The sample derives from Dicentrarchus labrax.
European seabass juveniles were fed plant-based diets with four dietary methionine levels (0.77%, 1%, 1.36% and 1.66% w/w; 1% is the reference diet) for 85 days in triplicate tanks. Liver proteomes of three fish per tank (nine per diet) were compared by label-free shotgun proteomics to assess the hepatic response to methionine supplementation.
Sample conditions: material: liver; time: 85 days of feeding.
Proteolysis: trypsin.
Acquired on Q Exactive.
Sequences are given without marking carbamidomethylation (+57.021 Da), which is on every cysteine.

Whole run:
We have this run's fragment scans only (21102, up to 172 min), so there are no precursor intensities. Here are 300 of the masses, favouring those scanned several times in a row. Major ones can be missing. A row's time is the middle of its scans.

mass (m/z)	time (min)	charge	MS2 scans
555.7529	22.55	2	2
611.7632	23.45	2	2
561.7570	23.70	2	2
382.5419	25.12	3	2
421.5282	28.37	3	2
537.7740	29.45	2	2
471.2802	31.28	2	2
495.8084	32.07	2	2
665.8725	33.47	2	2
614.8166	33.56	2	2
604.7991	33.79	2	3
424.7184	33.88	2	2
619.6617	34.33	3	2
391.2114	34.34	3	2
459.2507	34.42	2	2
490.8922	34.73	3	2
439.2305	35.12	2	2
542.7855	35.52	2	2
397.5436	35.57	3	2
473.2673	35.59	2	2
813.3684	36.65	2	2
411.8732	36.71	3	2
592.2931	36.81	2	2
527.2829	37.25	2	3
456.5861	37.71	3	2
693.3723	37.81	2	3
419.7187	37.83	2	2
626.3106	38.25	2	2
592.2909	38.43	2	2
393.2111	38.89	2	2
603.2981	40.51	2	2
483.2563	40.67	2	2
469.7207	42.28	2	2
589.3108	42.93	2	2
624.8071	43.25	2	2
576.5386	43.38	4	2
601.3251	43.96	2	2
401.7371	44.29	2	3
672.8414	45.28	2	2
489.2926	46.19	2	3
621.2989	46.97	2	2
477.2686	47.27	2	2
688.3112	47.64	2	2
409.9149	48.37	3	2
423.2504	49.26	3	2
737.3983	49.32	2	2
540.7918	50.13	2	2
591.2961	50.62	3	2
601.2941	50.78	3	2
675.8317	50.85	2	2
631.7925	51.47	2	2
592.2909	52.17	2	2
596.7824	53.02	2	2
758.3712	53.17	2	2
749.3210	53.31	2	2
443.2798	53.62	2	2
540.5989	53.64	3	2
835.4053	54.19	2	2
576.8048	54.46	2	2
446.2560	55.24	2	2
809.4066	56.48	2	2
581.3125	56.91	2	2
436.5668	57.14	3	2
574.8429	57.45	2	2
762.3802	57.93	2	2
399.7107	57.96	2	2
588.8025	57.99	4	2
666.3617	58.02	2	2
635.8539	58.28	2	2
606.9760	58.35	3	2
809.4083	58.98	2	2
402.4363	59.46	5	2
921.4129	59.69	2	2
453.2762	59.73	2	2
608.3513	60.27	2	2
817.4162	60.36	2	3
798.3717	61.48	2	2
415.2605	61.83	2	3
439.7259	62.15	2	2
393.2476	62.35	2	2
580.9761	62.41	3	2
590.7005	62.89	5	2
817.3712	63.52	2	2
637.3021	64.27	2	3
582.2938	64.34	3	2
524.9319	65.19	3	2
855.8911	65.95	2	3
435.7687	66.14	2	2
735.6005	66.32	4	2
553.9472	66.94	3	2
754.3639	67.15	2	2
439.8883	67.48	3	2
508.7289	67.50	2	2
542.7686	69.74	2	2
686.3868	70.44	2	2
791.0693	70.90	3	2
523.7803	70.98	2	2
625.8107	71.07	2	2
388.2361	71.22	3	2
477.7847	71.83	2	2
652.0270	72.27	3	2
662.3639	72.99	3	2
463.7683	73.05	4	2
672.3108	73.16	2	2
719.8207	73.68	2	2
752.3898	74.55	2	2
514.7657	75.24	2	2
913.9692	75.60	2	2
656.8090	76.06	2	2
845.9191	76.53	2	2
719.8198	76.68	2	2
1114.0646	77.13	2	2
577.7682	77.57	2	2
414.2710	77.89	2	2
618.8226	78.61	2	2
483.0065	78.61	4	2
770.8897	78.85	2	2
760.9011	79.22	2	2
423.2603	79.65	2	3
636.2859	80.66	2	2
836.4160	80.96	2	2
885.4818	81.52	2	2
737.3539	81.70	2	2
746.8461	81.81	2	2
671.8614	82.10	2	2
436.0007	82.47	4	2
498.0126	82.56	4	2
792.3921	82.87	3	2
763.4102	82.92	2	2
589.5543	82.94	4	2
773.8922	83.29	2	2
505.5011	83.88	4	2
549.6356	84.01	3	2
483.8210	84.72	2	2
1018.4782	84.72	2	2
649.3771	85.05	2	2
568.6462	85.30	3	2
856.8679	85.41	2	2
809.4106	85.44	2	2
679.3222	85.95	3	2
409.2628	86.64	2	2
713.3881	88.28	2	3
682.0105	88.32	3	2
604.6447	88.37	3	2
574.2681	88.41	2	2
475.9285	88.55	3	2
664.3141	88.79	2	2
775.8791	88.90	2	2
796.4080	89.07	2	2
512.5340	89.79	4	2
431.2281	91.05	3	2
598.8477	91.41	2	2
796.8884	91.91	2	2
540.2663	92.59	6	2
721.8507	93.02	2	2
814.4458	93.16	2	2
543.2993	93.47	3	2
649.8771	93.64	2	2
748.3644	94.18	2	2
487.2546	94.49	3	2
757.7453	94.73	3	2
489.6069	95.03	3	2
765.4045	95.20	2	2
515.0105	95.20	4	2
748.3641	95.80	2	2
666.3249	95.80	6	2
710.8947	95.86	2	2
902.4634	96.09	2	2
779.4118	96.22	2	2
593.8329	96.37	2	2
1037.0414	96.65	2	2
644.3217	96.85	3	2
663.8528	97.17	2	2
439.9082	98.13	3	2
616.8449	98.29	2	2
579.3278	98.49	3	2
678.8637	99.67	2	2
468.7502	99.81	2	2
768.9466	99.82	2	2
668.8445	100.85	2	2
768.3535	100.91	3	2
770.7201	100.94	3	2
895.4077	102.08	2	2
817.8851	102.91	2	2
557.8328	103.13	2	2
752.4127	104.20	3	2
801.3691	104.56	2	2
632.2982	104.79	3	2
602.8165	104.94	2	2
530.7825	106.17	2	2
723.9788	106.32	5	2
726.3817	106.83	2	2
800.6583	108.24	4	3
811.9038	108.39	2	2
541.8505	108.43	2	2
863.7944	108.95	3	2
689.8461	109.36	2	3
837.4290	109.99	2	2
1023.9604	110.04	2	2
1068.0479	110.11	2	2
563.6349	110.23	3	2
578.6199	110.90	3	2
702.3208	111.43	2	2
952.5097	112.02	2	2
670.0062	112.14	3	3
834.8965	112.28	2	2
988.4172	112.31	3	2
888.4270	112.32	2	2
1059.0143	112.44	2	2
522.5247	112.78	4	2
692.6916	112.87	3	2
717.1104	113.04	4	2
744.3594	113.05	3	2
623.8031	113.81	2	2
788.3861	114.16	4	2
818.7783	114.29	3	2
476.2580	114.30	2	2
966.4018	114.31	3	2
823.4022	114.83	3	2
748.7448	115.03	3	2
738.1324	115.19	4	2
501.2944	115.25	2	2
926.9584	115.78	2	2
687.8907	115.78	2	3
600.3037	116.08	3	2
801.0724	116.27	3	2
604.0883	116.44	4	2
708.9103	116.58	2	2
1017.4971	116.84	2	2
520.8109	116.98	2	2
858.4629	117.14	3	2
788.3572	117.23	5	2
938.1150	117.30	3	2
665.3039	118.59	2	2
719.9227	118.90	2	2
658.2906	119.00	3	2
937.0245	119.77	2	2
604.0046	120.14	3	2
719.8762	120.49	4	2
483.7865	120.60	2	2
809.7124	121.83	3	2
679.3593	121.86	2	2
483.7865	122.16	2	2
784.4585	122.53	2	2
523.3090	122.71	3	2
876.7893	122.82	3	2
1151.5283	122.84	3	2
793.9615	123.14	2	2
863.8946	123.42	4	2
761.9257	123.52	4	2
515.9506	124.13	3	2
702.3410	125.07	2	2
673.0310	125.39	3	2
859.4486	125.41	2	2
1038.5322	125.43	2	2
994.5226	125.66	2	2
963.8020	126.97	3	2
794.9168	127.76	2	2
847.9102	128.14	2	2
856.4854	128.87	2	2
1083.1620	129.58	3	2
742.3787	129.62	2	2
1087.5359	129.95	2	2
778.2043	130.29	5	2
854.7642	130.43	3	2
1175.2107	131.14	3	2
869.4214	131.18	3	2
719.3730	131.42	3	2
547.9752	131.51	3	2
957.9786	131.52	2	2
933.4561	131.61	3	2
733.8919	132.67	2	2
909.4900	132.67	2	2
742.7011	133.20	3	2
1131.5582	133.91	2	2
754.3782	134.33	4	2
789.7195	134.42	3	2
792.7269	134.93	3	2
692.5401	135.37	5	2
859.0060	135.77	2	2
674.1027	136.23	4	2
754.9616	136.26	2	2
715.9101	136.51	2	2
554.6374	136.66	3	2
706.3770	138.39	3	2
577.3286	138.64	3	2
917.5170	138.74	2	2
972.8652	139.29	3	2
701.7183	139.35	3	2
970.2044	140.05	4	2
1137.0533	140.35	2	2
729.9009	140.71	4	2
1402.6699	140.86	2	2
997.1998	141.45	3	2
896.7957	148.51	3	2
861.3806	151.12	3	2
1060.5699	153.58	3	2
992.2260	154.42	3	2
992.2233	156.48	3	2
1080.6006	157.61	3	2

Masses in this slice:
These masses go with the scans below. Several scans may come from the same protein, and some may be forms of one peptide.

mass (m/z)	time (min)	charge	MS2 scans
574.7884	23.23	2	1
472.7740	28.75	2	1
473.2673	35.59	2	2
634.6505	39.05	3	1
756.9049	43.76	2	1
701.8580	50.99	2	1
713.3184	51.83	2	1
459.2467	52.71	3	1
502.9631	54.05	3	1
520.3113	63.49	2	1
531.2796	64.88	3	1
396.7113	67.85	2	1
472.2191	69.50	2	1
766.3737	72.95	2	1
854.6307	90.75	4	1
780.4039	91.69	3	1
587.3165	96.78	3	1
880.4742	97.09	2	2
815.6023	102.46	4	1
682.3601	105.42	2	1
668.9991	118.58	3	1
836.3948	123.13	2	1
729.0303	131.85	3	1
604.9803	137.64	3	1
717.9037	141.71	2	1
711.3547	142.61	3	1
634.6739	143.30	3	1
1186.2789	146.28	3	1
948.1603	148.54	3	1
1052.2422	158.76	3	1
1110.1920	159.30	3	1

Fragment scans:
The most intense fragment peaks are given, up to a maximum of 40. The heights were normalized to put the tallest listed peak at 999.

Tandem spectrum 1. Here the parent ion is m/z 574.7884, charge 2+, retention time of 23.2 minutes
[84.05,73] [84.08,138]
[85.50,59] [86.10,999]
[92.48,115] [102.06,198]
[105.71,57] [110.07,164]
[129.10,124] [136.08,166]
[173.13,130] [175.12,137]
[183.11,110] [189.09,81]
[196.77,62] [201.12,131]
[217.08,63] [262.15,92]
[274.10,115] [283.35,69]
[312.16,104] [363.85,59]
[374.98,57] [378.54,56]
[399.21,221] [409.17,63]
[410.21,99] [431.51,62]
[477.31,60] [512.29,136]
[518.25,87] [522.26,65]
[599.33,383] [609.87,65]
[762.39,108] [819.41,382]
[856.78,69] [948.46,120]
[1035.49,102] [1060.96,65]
Proposed sequence: LSEGYSIHSR, 0.99
Fragment ions: 84.05 (imm E-H2O), 86.10 (imm L/I), 102.06 (imm E), 110.07 (imm H), 136.08 (imm Y), 173.13 (a2), 175.12 (y1), 183.11 (b2-H2O), 189.09 (int. SE-CO), 201.12 (b2), 217.08 (int. SE), 262.15 (y2), 274.10 (int. SEG), 312.16 (b3-H2O), 399.21 (y3), 410.21 (y7²⁺), 512.29 (y4), 518.25 (y9²⁺), 599.33 (y5), 762.39 (y6), 819.41 (y7), 948.46 (y8), 1035.49 (y9)

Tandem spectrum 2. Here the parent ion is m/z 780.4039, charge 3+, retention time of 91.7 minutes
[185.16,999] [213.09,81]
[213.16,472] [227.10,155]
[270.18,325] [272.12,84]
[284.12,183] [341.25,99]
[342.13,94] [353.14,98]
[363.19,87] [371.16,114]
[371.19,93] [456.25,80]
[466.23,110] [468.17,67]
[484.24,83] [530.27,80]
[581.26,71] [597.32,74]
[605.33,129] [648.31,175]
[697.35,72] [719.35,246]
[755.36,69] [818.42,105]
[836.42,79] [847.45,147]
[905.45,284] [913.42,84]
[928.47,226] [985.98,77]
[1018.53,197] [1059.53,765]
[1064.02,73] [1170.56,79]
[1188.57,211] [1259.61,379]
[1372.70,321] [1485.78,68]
Proposed sequence: IVGVDPEGSILAEPDELNKTDK, 0.99
Fragment ions: 185.16 (a2), 213.09 (int. DP), 213.16 (b2), 227.10 (int. PE), 270.18 (b3), 272.12 (int. GVD), 284.12 (int. PEG), 342.13 (int. DPE), 363.19 (y3), 371.16 (int. PEGS), 371.19 (int. VGVD), 484.24 (int. PEGSI), 530.27 (y9²⁺), 597.32 (int. PEGSIL), 605.33 (y5), 697.35 (int. PDELNK), 836.42 (b9-H2O), 847.45 (y7), 928.47 (y17²⁺), 985.98 (y18²⁺), 1059.53 (y9), 1064.02 (y20²⁺), 1170.56 (y10-H2O), 1188.57 (y10), 1259.61 (y11), 1372.70 (y12), 1485.78 (y13)

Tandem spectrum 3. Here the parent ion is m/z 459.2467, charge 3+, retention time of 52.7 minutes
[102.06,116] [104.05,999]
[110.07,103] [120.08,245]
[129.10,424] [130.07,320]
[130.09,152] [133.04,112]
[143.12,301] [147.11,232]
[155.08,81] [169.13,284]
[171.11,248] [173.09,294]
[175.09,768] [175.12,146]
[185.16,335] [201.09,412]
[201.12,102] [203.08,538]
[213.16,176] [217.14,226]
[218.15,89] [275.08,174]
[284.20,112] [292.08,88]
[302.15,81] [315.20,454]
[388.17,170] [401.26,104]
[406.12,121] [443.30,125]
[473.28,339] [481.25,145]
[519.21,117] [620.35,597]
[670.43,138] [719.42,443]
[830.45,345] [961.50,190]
Proposed sequence: MAVLMCNLKPAK, 0.99
Fragment ions: 104.05 (imm M), 129.10 (y1-H2O), 130.09 (y1-NH3), 133.04 (imm C(cam)), 143.12 (int. AV-CO), 147.11 (y1), 171.11 (int. AV), 175.09 (a2), 185.16 (int. VL-CO), 201.12 (y2-NH3), 203.08 (b2), 213.16 (int. VL), 218.15 (y2), 275.08 (int. CN), 284.20 (int. AVL), 292.08 (int. MC), 302.15 (b3), 315.20 (y3), 388.17 (int. CNL), 406.12 (int. MCN), 443.30 (y4), 481.25 (y8²⁺), 519.21 (int. LMCN), 670.43 (y6), 830.45 (y7), 961.50 (y8)

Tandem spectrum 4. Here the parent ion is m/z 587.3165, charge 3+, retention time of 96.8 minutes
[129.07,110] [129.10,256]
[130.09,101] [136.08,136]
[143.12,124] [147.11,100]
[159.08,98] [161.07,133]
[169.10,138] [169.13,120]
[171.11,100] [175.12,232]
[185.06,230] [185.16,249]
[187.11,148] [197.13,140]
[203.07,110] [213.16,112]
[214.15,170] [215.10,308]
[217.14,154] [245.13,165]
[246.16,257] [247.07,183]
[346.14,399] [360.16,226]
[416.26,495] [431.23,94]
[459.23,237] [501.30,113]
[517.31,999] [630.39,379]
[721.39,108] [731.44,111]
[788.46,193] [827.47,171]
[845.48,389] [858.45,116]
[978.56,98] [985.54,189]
Proposed sequence: VDMLVAGAGTGGTITGIAR, 0.99
Fragment ions: 129.07 (int. AG), 143.12 (int. VA-CO), 159.08 (int. GT), 171.11 (int. VA), 175.12 (y1), 185.16 (int. LV-CO), 187.11 (a2), 213.16 (int. LV), 215.10 (b2), 217.14 (int. ML-CO), 245.13 (int. ML), 246.16 (y2), 247.07 (int. DM), 346.14 (b3), 360.16 (int. DML), 416.26 (y4), 431.23 (a4), 459.23 (b4), 517.31 (y5), 630.39 (y6), 731.44 (y7), 788.46 (y8), 827.47 (y9-H2O), 845.48 (y9), 985.54 (y11-H2O)

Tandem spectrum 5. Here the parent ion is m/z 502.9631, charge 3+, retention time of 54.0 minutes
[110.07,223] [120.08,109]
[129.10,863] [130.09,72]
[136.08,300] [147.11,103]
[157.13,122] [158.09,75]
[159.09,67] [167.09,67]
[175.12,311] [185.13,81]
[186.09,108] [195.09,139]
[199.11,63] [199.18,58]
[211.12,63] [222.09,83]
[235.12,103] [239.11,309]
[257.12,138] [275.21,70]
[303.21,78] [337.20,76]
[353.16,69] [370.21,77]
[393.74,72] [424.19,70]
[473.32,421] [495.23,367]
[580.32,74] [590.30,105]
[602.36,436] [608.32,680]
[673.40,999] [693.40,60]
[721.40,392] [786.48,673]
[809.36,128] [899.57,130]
Proposed sequence: THNAALILAEGLKR, 0.99
Fragment ions: 110.07 (imm H), 157.13 (int. AL-CO), 158.09 (y1-NH3), 175.12 (y1), 185.13 (int. AL), 186.09 (int. NA), 211.12 (a2), 239.11 (b2), 257.12 (int. NAA), 303.21 (y2), 337.20 (y6²⁺), 353.16 (b3), 370.21 (int. NAAL), 393.74 (y7²⁺), 424.19 (b4), 473.32 (y4), 495.23 (b5), 580.32 (a6), 590.30 (b6-H2O), 602.36 (y5), 608.32 (b6), 673.40 (y6), 693.40 (a7), 721.40 (b7), 786.48 (y7), 899.57 (y8)

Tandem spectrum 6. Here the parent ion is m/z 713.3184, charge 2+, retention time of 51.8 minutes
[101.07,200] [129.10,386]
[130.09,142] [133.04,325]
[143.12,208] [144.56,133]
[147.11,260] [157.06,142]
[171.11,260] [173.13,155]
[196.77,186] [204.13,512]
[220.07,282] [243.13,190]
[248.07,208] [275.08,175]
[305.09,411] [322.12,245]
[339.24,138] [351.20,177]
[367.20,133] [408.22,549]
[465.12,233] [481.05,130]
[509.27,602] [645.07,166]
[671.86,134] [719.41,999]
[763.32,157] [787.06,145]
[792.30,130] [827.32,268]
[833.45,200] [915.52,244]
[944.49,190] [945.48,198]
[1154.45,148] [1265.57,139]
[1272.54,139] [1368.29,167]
Proposed sequence: CSGCQNPITGFGK, 0.99
Fragment ions: 101.07 (imm Q), 129.10 (y1-H2O), 130.09 (y1-NH3), 133.04 (a1), 147.11 (y1), 204.13 (y2), 220.07 (a2), 248.07 (b2), 305.09 (b3), 351.20 (y3), 408.22 (y4), 465.12 (b4), 509.27 (y5), 719.41 (y7), 833.45 (y8), 944.49 (y9-NH3), 945.48 (y9-NH3 13C)

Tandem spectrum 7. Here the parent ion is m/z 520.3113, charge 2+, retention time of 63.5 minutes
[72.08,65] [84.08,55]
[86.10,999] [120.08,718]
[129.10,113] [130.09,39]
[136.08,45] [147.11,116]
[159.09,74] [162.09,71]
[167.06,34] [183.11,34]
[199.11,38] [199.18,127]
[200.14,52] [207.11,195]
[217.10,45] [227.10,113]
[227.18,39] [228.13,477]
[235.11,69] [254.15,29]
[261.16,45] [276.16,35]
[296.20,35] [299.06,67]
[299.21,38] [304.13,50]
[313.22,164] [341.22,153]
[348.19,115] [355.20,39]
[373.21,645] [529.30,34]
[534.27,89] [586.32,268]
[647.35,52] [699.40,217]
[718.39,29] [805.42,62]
Proposed sequence: GGLIIGGVPEK, 0.99
Fragment ions: 72.08 (imm V), 84.08 (imm K-NH3), 86.10 (imm L/I), 129.10 (y1-H2O), 130.09 (y1-NH3), 147.11 (y1), 199.11 (int. PE-CO), 199.18 (int. LI-CO), 200.14 (a3), 227.10 (int. PE), 227.18 (int. LI), 228.13 (b3), 254.15 (int. GVP), 276.16 (y2), 313.22 (a4), 341.22 (b4), 355.20 (y3-H2O), 373.21 (y3), 529.30 (y5), 586.32 (y6), 699.40 (y7)

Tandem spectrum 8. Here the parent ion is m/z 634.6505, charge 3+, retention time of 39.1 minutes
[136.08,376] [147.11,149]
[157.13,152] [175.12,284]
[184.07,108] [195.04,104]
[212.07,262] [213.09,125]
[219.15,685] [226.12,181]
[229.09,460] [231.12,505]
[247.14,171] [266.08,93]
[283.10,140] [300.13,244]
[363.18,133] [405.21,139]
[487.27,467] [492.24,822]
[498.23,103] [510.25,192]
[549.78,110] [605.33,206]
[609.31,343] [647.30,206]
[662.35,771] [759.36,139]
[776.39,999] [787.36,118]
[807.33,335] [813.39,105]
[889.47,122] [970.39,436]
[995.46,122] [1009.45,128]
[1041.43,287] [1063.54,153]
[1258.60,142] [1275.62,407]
Proposed sequence: VFDKHPDSSLNGLSTER, 0.99
Fragment ions: 175.12 (y1), 213.09 (int. PD), 219.15 (a2), 247.14 (b2), 405.21 (y3), 492.24 (y4), 498.23 (b9-H2O²⁺), 605.33 (y5), 609.31 (b5-H2O), 662.35 (y6), 759.36 (y7-NH3), 776.39 (y7), 889.47 (y8), 995.46 (b9-H2O), 1063.54 (y10), 1258.60 (y12-NH3), 1275.62 (y12)
Another precursor seems to contribute: NNAYCCPGWK, charge 2, m/z 635.26; its peaks: 147.11 (y1), 229.09 (b2), 300.13 (b3), 487.27 (y4), 647.30 (y5), 807.33 (y6), 970.39 (y7), 1041.43 (y8)

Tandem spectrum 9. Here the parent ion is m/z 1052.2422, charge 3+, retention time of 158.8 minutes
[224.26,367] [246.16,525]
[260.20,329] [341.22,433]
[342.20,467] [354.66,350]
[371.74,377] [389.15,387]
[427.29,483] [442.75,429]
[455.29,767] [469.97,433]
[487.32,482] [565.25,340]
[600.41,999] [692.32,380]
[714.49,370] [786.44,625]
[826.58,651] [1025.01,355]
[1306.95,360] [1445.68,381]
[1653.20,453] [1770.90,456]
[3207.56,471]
Proposed sequence: LLDIITEEGSSDGGIVVEDCLLLLLNLLK, 0.60
Fragment ions: 260.20 (y2), 341.22 (int. LLN), 342.20 (b3), 389.15 (int. DCL), 427.29 (a4), 455.29 (b4), 487.32 (y4), 600.41 (y5), 826.58 (y7)

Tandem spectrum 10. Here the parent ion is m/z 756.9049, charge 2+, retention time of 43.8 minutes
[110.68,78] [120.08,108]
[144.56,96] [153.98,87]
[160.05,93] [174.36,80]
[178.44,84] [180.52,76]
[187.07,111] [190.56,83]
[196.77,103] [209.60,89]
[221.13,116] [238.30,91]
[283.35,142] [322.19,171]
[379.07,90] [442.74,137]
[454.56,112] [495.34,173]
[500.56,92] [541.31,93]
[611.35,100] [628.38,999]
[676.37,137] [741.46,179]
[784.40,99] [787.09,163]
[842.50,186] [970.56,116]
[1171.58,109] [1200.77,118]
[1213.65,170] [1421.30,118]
Proposed sequence: EGINEQTIPLRKD, 0.99
Fragment ions: 187.07 (b2), 495.34 (int. PLRK), 541.31 (y9-H2O²⁺), 611.35 (y5-NH3), 628.38 (y5), 741.46 (y6), 842.50 (y7), 970.56 (y8), 1213.65 (y10)

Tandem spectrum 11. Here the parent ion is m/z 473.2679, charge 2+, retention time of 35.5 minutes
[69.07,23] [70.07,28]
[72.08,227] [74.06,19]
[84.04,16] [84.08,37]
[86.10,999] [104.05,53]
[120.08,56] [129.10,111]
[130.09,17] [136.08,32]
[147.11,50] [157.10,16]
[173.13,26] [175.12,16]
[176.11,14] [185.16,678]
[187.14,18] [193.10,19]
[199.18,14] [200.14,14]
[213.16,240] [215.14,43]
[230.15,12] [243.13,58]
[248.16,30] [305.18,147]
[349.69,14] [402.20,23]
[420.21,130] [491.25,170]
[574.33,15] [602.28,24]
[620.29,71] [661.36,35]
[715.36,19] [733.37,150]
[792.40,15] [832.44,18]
Proposed sequence: IVLEAN[Deamidated]GTK, 0.99
Fragment ions: 72.08 (imm V), 74.06 (imm T), 84.04 (imm E-H2O), 84.08 (imm K-NH3), 86.10 (imm L/I), 129.10 (y1-H2O), 130.09 (y1-NH3), 147.11 (y1), 185.16 (a2), 213.16 (b2), 215.14 (int. LE-CO), 230.15 (y2-H2O), 243.13 (int. LE), 248.16 (y2), 305.18 (y3), 402.20 (y4-H2O), 420.21 (y4), 491.25 (y5), 602.28 (y6-H2O), 620.29 (y6), 715.36 (y7-H2O), 733.37 (y7), 832.44 (y8)

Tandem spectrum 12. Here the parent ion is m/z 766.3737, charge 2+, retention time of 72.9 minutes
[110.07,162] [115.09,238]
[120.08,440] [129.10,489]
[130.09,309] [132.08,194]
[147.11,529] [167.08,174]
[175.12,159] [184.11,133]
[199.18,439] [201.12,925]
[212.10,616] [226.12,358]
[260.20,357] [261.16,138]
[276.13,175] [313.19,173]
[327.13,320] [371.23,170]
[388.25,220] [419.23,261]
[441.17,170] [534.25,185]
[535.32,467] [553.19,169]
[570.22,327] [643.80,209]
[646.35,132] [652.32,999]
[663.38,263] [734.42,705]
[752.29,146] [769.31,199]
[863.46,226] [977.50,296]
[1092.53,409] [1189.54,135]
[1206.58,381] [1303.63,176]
Proposed sequence: DIPNDNEAQFQIK, 0.99
Fragment ions: 120.08 (imm F), 129.10 (y1-H2O), 130.09 (y1-NH3), 147.11 (y1), 184.11 (int. PN-CO), 201.12 (a2), 212.10 (int. PN), 260.20 (y2), 276.13 (int. QF), 327.13 (int. PND), 371.23 (y3-NH3), 388.25 (y3), 441.17 (int. PNDN), 535.32 (y4), 570.22 (int. PNDNE), 643.80 (y11-NH3²⁺), 646.35 (y5-NH3), 652.32 (y11²⁺), 663.38 (y5), 734.42 (y6), 863.46 (y7), 977.50 (y8), 1092.53 (y9), 1189.54 (y10-NH3), 1206.58 (y10), 1303.63 (y11)

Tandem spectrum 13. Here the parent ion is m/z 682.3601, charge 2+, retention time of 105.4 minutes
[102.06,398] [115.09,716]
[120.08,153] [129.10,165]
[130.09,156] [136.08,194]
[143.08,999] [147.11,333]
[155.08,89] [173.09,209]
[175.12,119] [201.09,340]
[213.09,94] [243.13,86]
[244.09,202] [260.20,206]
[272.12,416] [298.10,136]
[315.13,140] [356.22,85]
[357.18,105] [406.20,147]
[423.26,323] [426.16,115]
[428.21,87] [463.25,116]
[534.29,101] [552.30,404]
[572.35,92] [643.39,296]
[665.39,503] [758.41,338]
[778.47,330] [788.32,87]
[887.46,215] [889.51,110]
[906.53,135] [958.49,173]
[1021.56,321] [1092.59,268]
Proposed sequence: AAEADQIIEYLK, 0.99
Fragment ions: 102.06 (imm E), 115.09 (a2), 129.10 (y1-H2O), 130.09 (y1-NH3), 136.08 (imm Y), 143.08 (b2), 147.11 (y1), 173.09 (int. AE-CO), 201.09 (int. AE), 243.13 (int. IE), 244.09 (int. DQ), 260.20 (y2), 272.12 (b3), 315.13 (int. ADQ), 356.22 (int. IIE), 357.18 (int. DQI), 406.20 (int. IEY), 423.26 (y3), 428.21 (int. ADQI), 534.29 (y4-H2O), 552.30 (y4), 665.39 (y5), 778.47 (y6), 889.51 (y7-NH3), 906.53 (y7), 1021.56 (y8), 1092.59 (y9)

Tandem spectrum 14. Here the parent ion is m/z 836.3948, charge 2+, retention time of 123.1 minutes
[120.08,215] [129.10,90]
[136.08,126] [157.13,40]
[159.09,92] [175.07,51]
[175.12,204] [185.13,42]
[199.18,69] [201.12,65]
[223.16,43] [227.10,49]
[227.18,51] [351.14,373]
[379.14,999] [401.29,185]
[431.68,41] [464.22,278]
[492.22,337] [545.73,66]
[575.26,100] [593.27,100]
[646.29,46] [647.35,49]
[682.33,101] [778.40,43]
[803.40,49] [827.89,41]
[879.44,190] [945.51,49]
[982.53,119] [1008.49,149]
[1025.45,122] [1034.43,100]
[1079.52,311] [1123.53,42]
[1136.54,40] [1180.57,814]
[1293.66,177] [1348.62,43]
Proposed sequence: SN[Ammonia-loss]GHITAETMMDILR, 0.70
Fragment ions: 175.12 (y1), 199.18 (int. IL-CO), 227.18 (int. IL), 351.14 (a4), 379.14 (b4), 401.29 (y3), 464.22 (a5), 492.22 (b5), 575.26 (b6-H2O), 593.27 (b6), 646.29 (b7-H2O), 647.35 (y5), 778.40 (y6), 879.44 (y7), 1008.49 (y8), 1079.52 (y9), 1180.57 (y10), 1293.66 (y11)

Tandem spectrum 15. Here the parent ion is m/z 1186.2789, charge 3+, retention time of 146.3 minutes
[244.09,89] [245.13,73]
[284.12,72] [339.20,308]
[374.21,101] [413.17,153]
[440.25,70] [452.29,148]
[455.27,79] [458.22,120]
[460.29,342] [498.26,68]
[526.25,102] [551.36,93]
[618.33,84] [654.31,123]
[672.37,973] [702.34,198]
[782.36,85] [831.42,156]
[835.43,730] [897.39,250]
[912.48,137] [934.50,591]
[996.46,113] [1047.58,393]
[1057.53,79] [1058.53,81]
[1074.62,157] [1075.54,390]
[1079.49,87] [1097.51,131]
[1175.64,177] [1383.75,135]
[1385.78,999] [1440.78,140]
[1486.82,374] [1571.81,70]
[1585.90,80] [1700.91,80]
Proposed sequence: LTQDPFPLYPGEEIQQDVTPLQIVYPDTALR, 0.90
Fragment ions: 244.09 (int. QD), 245.13 (int. PF), 284.12 (int. PGE), 339.20 (int. PLQ), 374.21 (int. PLY), 413.17 (int. PGEE), 440.25 (int. TPLQ), 452.29 (int. PLQI), 455.27 (int. PFPL), 458.22 (b4), 460.29 (y4), 498.26 (int. PDTAL), 526.25 (int. PGEEI), 551.36 (int. PLQIV), 618.33 (int. PFPLY), 654.31 (int. PGEEIQ), 672.37 (y6), 702.34 (b6), 782.36 (b7-NH3), 835.43 (y7), 912.48 (b8), 934.50 (y8), 1047.58 (y9), 1057.53 (b9-H2O), 1075.54 (b9), 1175.64 (y10), 1385.78 (y12), 1486.82 (y13), 1585.90 (y14), 1700.91 (y15)

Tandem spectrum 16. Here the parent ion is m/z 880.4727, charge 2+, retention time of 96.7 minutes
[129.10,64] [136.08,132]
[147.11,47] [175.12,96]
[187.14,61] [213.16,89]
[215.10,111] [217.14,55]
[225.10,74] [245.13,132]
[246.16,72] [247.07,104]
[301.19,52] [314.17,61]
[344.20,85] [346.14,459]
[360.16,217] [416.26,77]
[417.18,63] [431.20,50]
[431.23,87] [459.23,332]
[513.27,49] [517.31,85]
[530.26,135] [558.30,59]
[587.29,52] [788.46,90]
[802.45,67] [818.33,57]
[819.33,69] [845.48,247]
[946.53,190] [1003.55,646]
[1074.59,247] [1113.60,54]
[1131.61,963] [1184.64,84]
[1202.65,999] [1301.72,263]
Same neutral mass as scan 4, in a different charge state and at about the same time. The peaks in common include scan 4's b3, b4, y1, y2, y4, y5, y8 and y9.
Proposed sequence: VDMLVAGAGTGGTITGIAR, 0.99
Fragment ions: 175.12 (y1), 213.16 (int. LV), 215.10 (b2), 217.14 (int. ML-CO), 245.13 (int. ML), 246.16 (y2), 247.07 (int. DM), 344.20 (int. MLV), 346.14 (b3), 360.16 (int. DML), 416.26 (y4), 431.23 (a4), 459.23 (b4), 517.31 (y5), 558.30 (b5), 788.46 (y8), 845.48 (y9), 946.53 (y10), 1003.55 (y11), 1074.59 (y12), 1113.60 (y13-H2O), 1131.61 (y13), 1184.64 (y14-H2O), 1202.65 (y14), 1301.72 (y15)

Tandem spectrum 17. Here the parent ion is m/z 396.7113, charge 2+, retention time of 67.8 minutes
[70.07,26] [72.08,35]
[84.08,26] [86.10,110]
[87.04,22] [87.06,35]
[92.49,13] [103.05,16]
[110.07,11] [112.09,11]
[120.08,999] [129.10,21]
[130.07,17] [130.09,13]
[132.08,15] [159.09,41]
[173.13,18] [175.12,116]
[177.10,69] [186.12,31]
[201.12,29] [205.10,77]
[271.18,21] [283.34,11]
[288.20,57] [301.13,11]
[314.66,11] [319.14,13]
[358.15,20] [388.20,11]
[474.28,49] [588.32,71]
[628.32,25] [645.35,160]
Proposed sequence: no reliable match

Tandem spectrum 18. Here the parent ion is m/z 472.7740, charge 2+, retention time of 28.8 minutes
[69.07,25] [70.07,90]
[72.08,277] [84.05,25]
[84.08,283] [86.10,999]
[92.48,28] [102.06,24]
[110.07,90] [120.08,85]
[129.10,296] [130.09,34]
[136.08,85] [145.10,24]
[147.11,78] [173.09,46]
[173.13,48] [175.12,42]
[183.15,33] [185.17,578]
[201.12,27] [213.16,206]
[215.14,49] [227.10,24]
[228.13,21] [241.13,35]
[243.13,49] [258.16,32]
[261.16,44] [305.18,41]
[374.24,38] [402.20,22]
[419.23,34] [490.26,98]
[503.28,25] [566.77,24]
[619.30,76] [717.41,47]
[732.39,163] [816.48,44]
Against scan 11, the neutral mass is about 0.99 Da lighter. The peaks in common include that scan's b2, y1 and y3. Shifted by that mass: that scan's y4 to 419.23, y5 to 490.26, y6 to 619.30, y7 to 732.39.
Proposed sequence: IVLEANGTK, 0.99
Fragment ions: 72.08 (imm V), 84.05 (imm E-H2O), 84.08 (imm K-NH3), 86.10 (imm L/I), 102.06 (imm E), 129.10 (y1-H2O), 130.09 (y1-NH3), 147.11 (y1), 185.17 (a2), 213.16 (b2), 215.14 (int. LE-CO), 243.13 (int. LE), 305.18 (y3), 402.20 (y4-NH3), 419.23 (y4), 490.26 (y5), 619.30 (y6), 732.39 (y7)

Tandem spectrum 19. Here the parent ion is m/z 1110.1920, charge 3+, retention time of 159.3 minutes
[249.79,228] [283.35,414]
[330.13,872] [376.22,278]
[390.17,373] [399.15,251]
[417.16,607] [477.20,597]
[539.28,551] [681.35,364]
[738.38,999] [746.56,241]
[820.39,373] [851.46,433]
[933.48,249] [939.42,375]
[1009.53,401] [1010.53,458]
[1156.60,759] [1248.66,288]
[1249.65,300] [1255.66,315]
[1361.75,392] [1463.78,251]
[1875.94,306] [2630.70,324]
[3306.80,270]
Proposed sequence: [Acetyl]-SAESPEYSPFFAVMGASAAMVFSALGAAYGTAK, 0.90
Fragment ions: 330.13 (b3), 376.22 (y4), 390.17 (int. PEY), 399.15 (b4-H2O), 417.16 (b4), 477.20 (int. SPEY), 539.28 (y5), 681.35 (y7), 738.38 (y8), 851.46 (y9), 1009.53 (y11), 1010.53 (y11 13C), 1156.60 (y12), 1255.66 (y13)

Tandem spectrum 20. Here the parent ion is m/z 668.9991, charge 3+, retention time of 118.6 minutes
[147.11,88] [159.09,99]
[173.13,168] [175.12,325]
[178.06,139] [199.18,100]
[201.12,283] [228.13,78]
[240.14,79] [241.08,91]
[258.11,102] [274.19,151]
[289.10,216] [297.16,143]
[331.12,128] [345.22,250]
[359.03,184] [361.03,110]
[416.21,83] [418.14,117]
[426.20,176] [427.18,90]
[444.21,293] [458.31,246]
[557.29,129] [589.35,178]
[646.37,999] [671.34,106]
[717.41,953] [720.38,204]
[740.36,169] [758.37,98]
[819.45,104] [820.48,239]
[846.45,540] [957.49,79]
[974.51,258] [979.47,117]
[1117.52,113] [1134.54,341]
Proposed sequence: ISGADINSICQEAGMLAVR, 0.99
Fragment ions: 173.13 (a2), 175.12 (y1), 201.12 (b2), 228.13 (int. IN), 240.14 (b3-H2O), 258.11 (int. QE), 274.19 (y2), 289.10 (int. CQ), 331.12 (int. SGAD), 345.22 (y3), 416.21 (a5), 418.14 (int. CQE), 426.20 (b5-H2O), 444.21 (b5), 458.31 (y4), 557.29 (b6), 589.35 (y5), 646.37 (y6), 671.34 (b7), 717.41 (y7), 740.36 (b8-H2O), 758.37 (b8), 846.45 (y8), 957.49 (y9-NH3), 974.51 (y9), 1117.52 (y10-NH3), 1134.54 (y10)

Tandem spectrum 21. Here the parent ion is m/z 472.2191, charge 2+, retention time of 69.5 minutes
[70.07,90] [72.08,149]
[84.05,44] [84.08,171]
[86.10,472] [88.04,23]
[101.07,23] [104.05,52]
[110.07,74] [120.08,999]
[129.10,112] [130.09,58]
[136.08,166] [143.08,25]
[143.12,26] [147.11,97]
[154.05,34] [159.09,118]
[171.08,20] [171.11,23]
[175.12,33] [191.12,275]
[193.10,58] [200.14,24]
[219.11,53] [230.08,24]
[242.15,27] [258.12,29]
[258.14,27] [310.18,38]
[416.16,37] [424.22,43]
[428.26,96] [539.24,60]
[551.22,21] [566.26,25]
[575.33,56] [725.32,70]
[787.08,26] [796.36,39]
Proposed sequence: FAWDNYK, 0.99
Fragment ions: 84.08 (imm K-NH3), 88.04 (imm D), 120.08 (imm F), 129.10 (y1-H2O), 130.09 (y1-NH3), 136.08 (imm Y), 147.11 (y1), 159.09 (imm W), 191.12 (a2), 219.11 (b2), 230.08 (int. DN), 258.12 (int. AW), 310.18 (y2), 416.16 (int. WDN), 424.22 (y3), 539.24 (y4), 725.32 (y5), 796.36 (y6)

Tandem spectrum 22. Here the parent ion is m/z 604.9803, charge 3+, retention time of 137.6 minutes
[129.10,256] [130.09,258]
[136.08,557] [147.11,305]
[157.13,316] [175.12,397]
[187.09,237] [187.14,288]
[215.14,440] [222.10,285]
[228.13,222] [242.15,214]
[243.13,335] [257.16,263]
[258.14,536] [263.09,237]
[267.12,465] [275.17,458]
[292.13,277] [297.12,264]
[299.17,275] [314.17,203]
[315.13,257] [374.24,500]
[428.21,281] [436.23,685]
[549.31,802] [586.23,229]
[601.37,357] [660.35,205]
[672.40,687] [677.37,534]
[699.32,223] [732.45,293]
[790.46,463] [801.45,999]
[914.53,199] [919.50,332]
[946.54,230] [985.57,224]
Proposed sequence: MYYGALEAIEANLVQK, 0.99
Fragment ions: 129.10 (y1-H2O), 130.09 (y1-NH3), 136.08 (imm Y), 147.11 (y1), 215.14 (int. LE-CO), 228.13 (int. NL), 242.15 (int. GAL), 243.13 (int. LE), 257.16 (y2-H2O), 258.14 (y2-NH3), 267.12 (a2), 275.17 (y2), 292.13 (int. YGA), 297.12 (int. EAN-H2O), 299.17 (int. ANL), 314.17 (int. ALE), 315.13 (int. EAN), 374.24 (y3), 428.21 (int. IEAN), 586.23 (b5), 601.37 (y5), 672.40 (y6), 699.32 (b6), 801.45 (y7), 914.53 (y8), 985.57 (y9)

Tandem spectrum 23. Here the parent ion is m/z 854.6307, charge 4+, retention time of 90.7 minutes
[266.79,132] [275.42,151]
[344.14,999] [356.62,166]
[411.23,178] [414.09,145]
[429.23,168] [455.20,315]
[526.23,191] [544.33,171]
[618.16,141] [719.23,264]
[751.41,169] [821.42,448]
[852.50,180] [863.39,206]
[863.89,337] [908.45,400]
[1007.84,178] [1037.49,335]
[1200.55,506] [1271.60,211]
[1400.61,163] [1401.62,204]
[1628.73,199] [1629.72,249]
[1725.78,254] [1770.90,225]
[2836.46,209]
Proposed sequence: IDDIYGDQHLVCTCPPMEAYESPYEEKR, 0.90
Fragment ions: 344.14 (b3), 455.20 (int. PPME), 526.23 (int. PPMEA), 821.42 (y6), 863.39 (y14²⁺), 863.89 (y14²⁺ 13C), 908.45 (y7), 1037.49 (y8), 1200.55 (y9), 1271.60 (y10), 1400.61 (y11), 1401.62 (y11 13C), 1628.73 (y13), 1629.72 (y13 13C), 1725.78 (y14)

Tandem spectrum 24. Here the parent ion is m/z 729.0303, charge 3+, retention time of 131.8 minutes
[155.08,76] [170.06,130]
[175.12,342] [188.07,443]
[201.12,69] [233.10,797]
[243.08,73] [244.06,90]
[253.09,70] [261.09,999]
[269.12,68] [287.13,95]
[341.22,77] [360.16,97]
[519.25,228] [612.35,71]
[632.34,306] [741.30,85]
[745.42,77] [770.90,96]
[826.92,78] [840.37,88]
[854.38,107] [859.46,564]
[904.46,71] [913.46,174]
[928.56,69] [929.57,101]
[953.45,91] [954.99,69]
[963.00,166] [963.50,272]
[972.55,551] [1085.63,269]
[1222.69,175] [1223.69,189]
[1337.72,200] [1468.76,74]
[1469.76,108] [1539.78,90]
Proposed sequence: MEVGTQAMDHLINILQTDR, 0.99
Fragment ions: 175.12 (y1), 233.10 (a2), 243.08 (b2-H2O), 253.09 (int. DH), 261.09 (b2), 269.12 (int. GTQ-H2O), 287.13 (int. GTQ), 341.22 (int. LIN), 360.16 (b3), 519.25 (y4), 632.34 (y5), 745.42 (y6), 859.46 (y7), 904.46 (y16-H2O²⁺), 913.46 (y16²⁺), 963.00 (y17²⁺), 963.50 (y17²⁺ 13C), 972.55 (y8), 1085.63 (y9), 1222.69 (y10), 1223.69 (y10 13C), 1337.72 (y11), 1468.76 (y12), 1469.76 (y12 13C), 1539.78 (y13)

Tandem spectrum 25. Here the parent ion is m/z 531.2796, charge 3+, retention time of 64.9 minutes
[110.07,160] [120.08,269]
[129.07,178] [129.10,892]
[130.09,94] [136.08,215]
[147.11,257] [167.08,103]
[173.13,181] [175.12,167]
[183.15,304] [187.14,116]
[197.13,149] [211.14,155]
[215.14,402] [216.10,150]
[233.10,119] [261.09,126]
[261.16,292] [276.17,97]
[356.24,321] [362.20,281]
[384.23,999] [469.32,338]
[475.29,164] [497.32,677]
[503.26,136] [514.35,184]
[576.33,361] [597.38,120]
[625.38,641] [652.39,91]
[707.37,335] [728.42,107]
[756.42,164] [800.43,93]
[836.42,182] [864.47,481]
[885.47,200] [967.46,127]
Proposed sequence: RAGVIQMEMTLTNK, 0.99
Fragment ions: 129.07 (int. AG), 129.10 (y1-H2O), 130.09 (y1-NH3), 147.11 (y1), 187.14 (int. TL-CO), 197.13 (int. TL-H2O), 215.14 (int. TL), 216.10 (int. TN), 233.10 (int. MT), 261.09 (int. ME), 261.16 (y2), 356.24 (a4), 362.20 (y3), 384.23 (b4), 469.32 (a5), 475.29 (y4), 497.32 (b5), 576.33 (y5), 597.38 (a6), 625.38 (b6), 707.37 (y6), 728.42 (a7), 756.42 (b7), 836.42 (y7), 885.47 (b8), 967.46 (y8)

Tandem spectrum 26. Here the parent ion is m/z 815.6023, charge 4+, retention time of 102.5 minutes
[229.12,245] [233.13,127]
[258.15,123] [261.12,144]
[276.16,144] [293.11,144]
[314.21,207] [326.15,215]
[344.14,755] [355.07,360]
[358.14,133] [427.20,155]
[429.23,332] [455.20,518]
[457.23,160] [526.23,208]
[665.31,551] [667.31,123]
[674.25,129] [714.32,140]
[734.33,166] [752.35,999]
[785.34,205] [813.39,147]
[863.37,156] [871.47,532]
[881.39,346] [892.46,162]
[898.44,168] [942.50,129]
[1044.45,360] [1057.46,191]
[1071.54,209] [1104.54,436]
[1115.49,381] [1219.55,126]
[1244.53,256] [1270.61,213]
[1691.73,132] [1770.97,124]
Against scan 23, this peptide measures about 156.11 Da lighter. The peaks in common include that scan's b3. Moved by the same mass: that scan's y6 to 665.31 (y5 here), y7 to 752.35 (y6 here), y8 to 881.39 (y7 here), y9 to 1044.45 (y8 here), y10 to 1115.49 (y9 here).
Proposed sequence: IDDIYGDQHLVCTCPPMEAYESPYEEK, 0.90
Fragment ions: 229.12 (b2), 233.13 (int. PY-CO), 258.15 (y2-H2O), 261.12 (int. PY), 276.16 (y2), 293.11 (int. YE), 326.15 (int. PPM), 344.14 (b3), 358.14 (int. PME), 429.23 (a4), 455.20 (int. PPME), 457.23 (b4), 526.23 (int. PPMEA), 665.31 (y5), 734.33 (y6-H2O), 752.35 (y6), 785.34 (y13²⁺), 881.39 (y7), 1044.45 (y8), 1057.46 (b9), 1115.49 (y9), 1244.53 (y10)

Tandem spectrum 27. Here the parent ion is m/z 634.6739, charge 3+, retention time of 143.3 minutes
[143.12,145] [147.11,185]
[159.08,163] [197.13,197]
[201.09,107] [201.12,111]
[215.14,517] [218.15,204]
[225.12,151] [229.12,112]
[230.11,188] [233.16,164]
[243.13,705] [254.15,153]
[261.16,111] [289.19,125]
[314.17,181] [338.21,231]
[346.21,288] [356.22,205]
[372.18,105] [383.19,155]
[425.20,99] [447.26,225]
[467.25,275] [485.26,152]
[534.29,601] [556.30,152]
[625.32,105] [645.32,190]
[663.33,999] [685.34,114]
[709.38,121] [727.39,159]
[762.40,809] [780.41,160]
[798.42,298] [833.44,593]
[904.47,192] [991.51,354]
Proposed sequence: ELLELEALSAAVESTGAAK, 0.99
Fragment ions: 147.11 (y1), 159.08 (int. SA), 201.09 (int. EA), 201.12 (y2-NH3), 215.14 (a2), 218.15 (y2), 225.12 (b2-H2O), 229.12 (int. VE), 230.11 (int. SAA), 243.13 (b2), 289.19 (y3), 314.17 (int. LEA), 338.21 (b3-H2O), 346.21 (y4), 356.22 (b3), 372.18 (int. ELE), 447.26 (y5), 467.25 (b4-H2O), 485.26 (b4), 534.29 (y6), 645.32 (y7-H2O), 663.33 (y7), 709.38 (y15²⁺), 727.39 (b6), 762.40 (y8), 780.41 (b7-H2O), 798.42 (b7), 833.44 (y9), 904.47 (y10), 991.51 (y11)

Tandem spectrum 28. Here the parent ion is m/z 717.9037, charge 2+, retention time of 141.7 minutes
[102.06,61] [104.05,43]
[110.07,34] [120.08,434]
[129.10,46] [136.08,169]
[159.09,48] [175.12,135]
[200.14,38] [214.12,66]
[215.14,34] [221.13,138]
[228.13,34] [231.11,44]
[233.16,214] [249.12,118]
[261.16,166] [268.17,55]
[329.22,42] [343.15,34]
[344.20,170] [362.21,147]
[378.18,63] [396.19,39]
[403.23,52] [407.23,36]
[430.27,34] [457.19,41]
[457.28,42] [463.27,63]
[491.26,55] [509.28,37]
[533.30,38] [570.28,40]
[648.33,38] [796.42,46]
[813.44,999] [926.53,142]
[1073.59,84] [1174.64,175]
Proposed sequence: LFTFLPLAEVER, 0.99
Fragment ions: 102.06 (imm E), 120.08 (imm F), 175.12 (y1), 221.13 (int. FT-CO), 231.11 (int. FT-H2O), 233.16 (a2), 249.12 (int. FT), 261.16 (b2), 344.20 (b3-H2O), 362.21 (b3), 378.18 (int. FTF-H2O), 396.19 (int. FTF), 403.23 (y3), 407.23 (y7²⁺), 491.26 (b4-H2O), 509.28 (b4), 796.42 (y7-NH3), 813.44 (y7), 926.53 (y8), 1073.59 (y9), 1174.64 (y10)

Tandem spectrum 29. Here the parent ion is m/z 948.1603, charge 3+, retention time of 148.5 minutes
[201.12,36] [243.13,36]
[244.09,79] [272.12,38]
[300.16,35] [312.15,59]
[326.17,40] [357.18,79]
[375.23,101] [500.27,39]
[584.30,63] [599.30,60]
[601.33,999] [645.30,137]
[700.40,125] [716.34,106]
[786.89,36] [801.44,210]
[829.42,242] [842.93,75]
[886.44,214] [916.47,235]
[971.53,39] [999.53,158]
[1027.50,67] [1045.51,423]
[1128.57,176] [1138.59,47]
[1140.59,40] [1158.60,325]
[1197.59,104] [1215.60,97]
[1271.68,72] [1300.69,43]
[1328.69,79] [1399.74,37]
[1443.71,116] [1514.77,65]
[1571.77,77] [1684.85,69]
Proposed sequence: REMLDALGLESIDQLIEDTVPESIR, 0.90
Fragment ions: 201.12 (int. SI), 243.13 (int. LE), 244.09 (int. DQ), 300.16 (int. LDA), 326.17 (int. VPE), 357.18 (int. IDQ), 375.23 (y3), 500.27 (b9²⁺), 584.30 (y5-NH3), 599.30 (b11-H2O²⁺), 601.33 (y5), 645.30 (b5), 700.40 (y6), 716.34 (b6), 801.44 (y7), 829.42 (b7), 842.93 (b15²⁺), 886.44 (b8), 916.47 (y8), 971.53 (a9), 999.53 (b9), 1027.50 (y9-H2O), 1045.51 (y9), 1128.57 (b10), 1140.59 (y10-H2O), 1158.60 (y10), 1197.59 (b11-H2O), 1215.60 (b11), 1271.68 (y11), 1300.69 (a12), 1328.69 (b12), 1399.74 (y12), 1443.71 (b13), 1514.77 (y13), 1571.77 (b14), 1684.85 (b15)

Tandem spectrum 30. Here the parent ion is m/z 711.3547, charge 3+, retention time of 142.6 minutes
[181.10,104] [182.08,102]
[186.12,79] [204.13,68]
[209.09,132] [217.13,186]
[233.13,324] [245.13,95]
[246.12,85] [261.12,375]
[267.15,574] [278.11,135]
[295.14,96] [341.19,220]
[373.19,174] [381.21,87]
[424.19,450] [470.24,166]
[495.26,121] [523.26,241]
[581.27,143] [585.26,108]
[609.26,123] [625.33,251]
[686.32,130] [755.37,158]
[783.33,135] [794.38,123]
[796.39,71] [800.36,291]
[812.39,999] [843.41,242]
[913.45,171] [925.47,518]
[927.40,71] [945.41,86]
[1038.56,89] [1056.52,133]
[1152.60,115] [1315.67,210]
Proposed sequence: FFPYYVYNIIGGLDEHGK, 0.99
Fragment ions: 186.12 (y2-H2O), 204.13 (y2), 217.13 (int. FP-CO), 233.13 (int. PY-CO), 245.13 (int. FP), 261.12 (int. PY), 267.15 (a2), 278.11 (int. YN), 295.14 (b2), 341.19 (y3), 424.19 (int. PYY), 470.24 (y4), 523.26 (int. PYYV), 585.26 (y5), 686.32 (int. PYYVY), 755.37 (y7), 794.38 (y8-H2O), 800.36 (int. PYYVYN), 812.39 (y8), 925.47 (y9), 1038.56 (y10), 1152.60 (y11), 1315.67 (y12)

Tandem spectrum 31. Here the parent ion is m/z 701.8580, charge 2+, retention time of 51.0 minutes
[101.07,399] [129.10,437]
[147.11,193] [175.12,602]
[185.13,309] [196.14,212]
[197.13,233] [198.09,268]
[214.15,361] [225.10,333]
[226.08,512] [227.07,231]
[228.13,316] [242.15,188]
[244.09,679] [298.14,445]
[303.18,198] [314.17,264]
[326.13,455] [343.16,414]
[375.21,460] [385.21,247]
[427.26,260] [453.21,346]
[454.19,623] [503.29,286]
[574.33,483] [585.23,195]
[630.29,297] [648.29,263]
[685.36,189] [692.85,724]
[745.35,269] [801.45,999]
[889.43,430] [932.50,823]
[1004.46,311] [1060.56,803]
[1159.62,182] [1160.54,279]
Proposed sequence: no reliable match

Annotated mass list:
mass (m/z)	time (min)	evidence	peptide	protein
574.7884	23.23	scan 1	LSEGYSIHSR	psmb1
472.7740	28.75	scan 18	IVLEANGTK	hsd3b7
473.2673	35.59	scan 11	IVLEAN[Deamidated]GTK	hsd3b7
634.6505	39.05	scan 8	VFDKHPDSSLNGLSTER	hsd3b7
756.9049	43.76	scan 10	EGINEQTIPLRKD	psmb1
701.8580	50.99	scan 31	not assigned	-
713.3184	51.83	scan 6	CSGCQNPITGFGK	Four and a half LIM domains protein 1 (A0A8P4JZM0)
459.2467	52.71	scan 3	MAVLMCNLKPAK	aimp1a
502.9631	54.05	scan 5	THNAALILAEGLKR	gldc
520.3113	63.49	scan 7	GGLIIGGVPEK	hsd3b7
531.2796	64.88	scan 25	RAGVIQMEMTLTNK	ap1b1
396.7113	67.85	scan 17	not assigned	-
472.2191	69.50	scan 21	FAWDNYK	alpha-1,2-Mannosidase (A0A8C4E4G3)
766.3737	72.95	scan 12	DIPNDNEAQFQIK	ap1b1
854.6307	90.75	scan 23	IDDIYGDQHLVCTCPPMEAYESPYEEKR	gldc
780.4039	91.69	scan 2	IVGVDPEGSILAEPDELNKTDK	Cystathionine beta-synthase (A0A8C4F3S7)
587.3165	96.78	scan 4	VDMLVAGAGTGGTITGIAR	Cystathionine beta-synthase (A0A8C4F3S7)
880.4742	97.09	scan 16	VDMLVAGAGTGGTITGIAR	Cystathionine beta-synthase (A0A8C4F3S7)
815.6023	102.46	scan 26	IDDIYGDQHLVCTCPPMEAYESPYEEK	gldc
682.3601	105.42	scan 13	AAEADQIIEYLK	aimp1a
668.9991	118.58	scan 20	ISGADINSICQEAGMLAVR	psmc4
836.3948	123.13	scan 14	SN[Ammonia-loss]GHITAETMMDILR (uncertain)	scrn3, if the peptide is right
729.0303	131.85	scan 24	MEVGTQAMDHLINILQTDR	uso1
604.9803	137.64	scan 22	MYYGALEAIEANLVQK	alpha-1,2-Mannosidase (A0A8C4E4G3)
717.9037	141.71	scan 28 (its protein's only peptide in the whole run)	LFTFLPLAEVER	yars2 (rests on one peptide)
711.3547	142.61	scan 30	FFPYYVYNIIGGLDEHGK	psmb1
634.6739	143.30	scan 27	ELLELEALSAAVESTGAAK	mvp
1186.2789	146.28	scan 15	LTQDPFPLYPGEEIQQDVTPLQIVYPDTALR	mvp
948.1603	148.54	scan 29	REMLDALGLESIDQLIEDTVPESIR	gldc
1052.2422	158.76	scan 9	LLDIITEEGSSDGGIVVEDCLLLLLNLLK (uncertain)	uso1, if the peptide is right
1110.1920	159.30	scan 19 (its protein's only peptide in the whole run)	[Acetyl]-SAESPEYSPFFAVMGASAAMVFSALGAAYGTAK	VATL (rests on one peptide)

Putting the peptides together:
- Scans 1, 10 and 30: 3 peptides of Proteasome subunit beta (psmb1, A0A8C4E9X1). These scans cover residues 54-63, 126-143 and 226-238 of its 238 residues.
- Scans 2, 4 and 16: 2 peptides of Cystathionine beta-synthase (LOC127378551, A0A8C4F3S7). These scans cover residues 277-295 and 306-327 of its 596 residues.
- Scans 3 and 13: 2 peptides of Aminoacyl tRNA synthetase complex interacting multifunctional protein 1a (aimp1a, A0A8C4EKV3). These scans cover residues 18-29 and 208-219 of its 314 residues.
- Scans 5, 23, 26 and 29: 4 peptides of Glycine cleavage system P protein (gldc, A0A8C4I757). These scans cover residues 87-111, 422-435 and 1000-1027 of its 1030 residues.
- Scans 7, 8, 11 and 18: 3 peptides of Hydroxy-delta-5-steroid dehydrogenase, 3 beta- and steroid delta-isomerase (hsd3b7, A0A8C4ES60). These scans cover residues 39-55, 167-175 and 211-221 of its 366 residues.
- Scans 12 and 25: 2 peptides of AP complex subunit beta (ap1b1, A0A8C4IGX0). These scans cover residues 797-810 and 908-920 of its 1002 residues.
- Scans 15 and 27: 2 peptides of Major vault protein (mvp, A0A8C4DMN4). These scans cover residues 105-135 and 727-745 of its 883 residues.
- Scans 21 and 22: 2 peptides of alpha-1,2-Mannosidase (A0A8C4E4G3). These scans cover residues 229-235 and 458-473 of its 678 residues.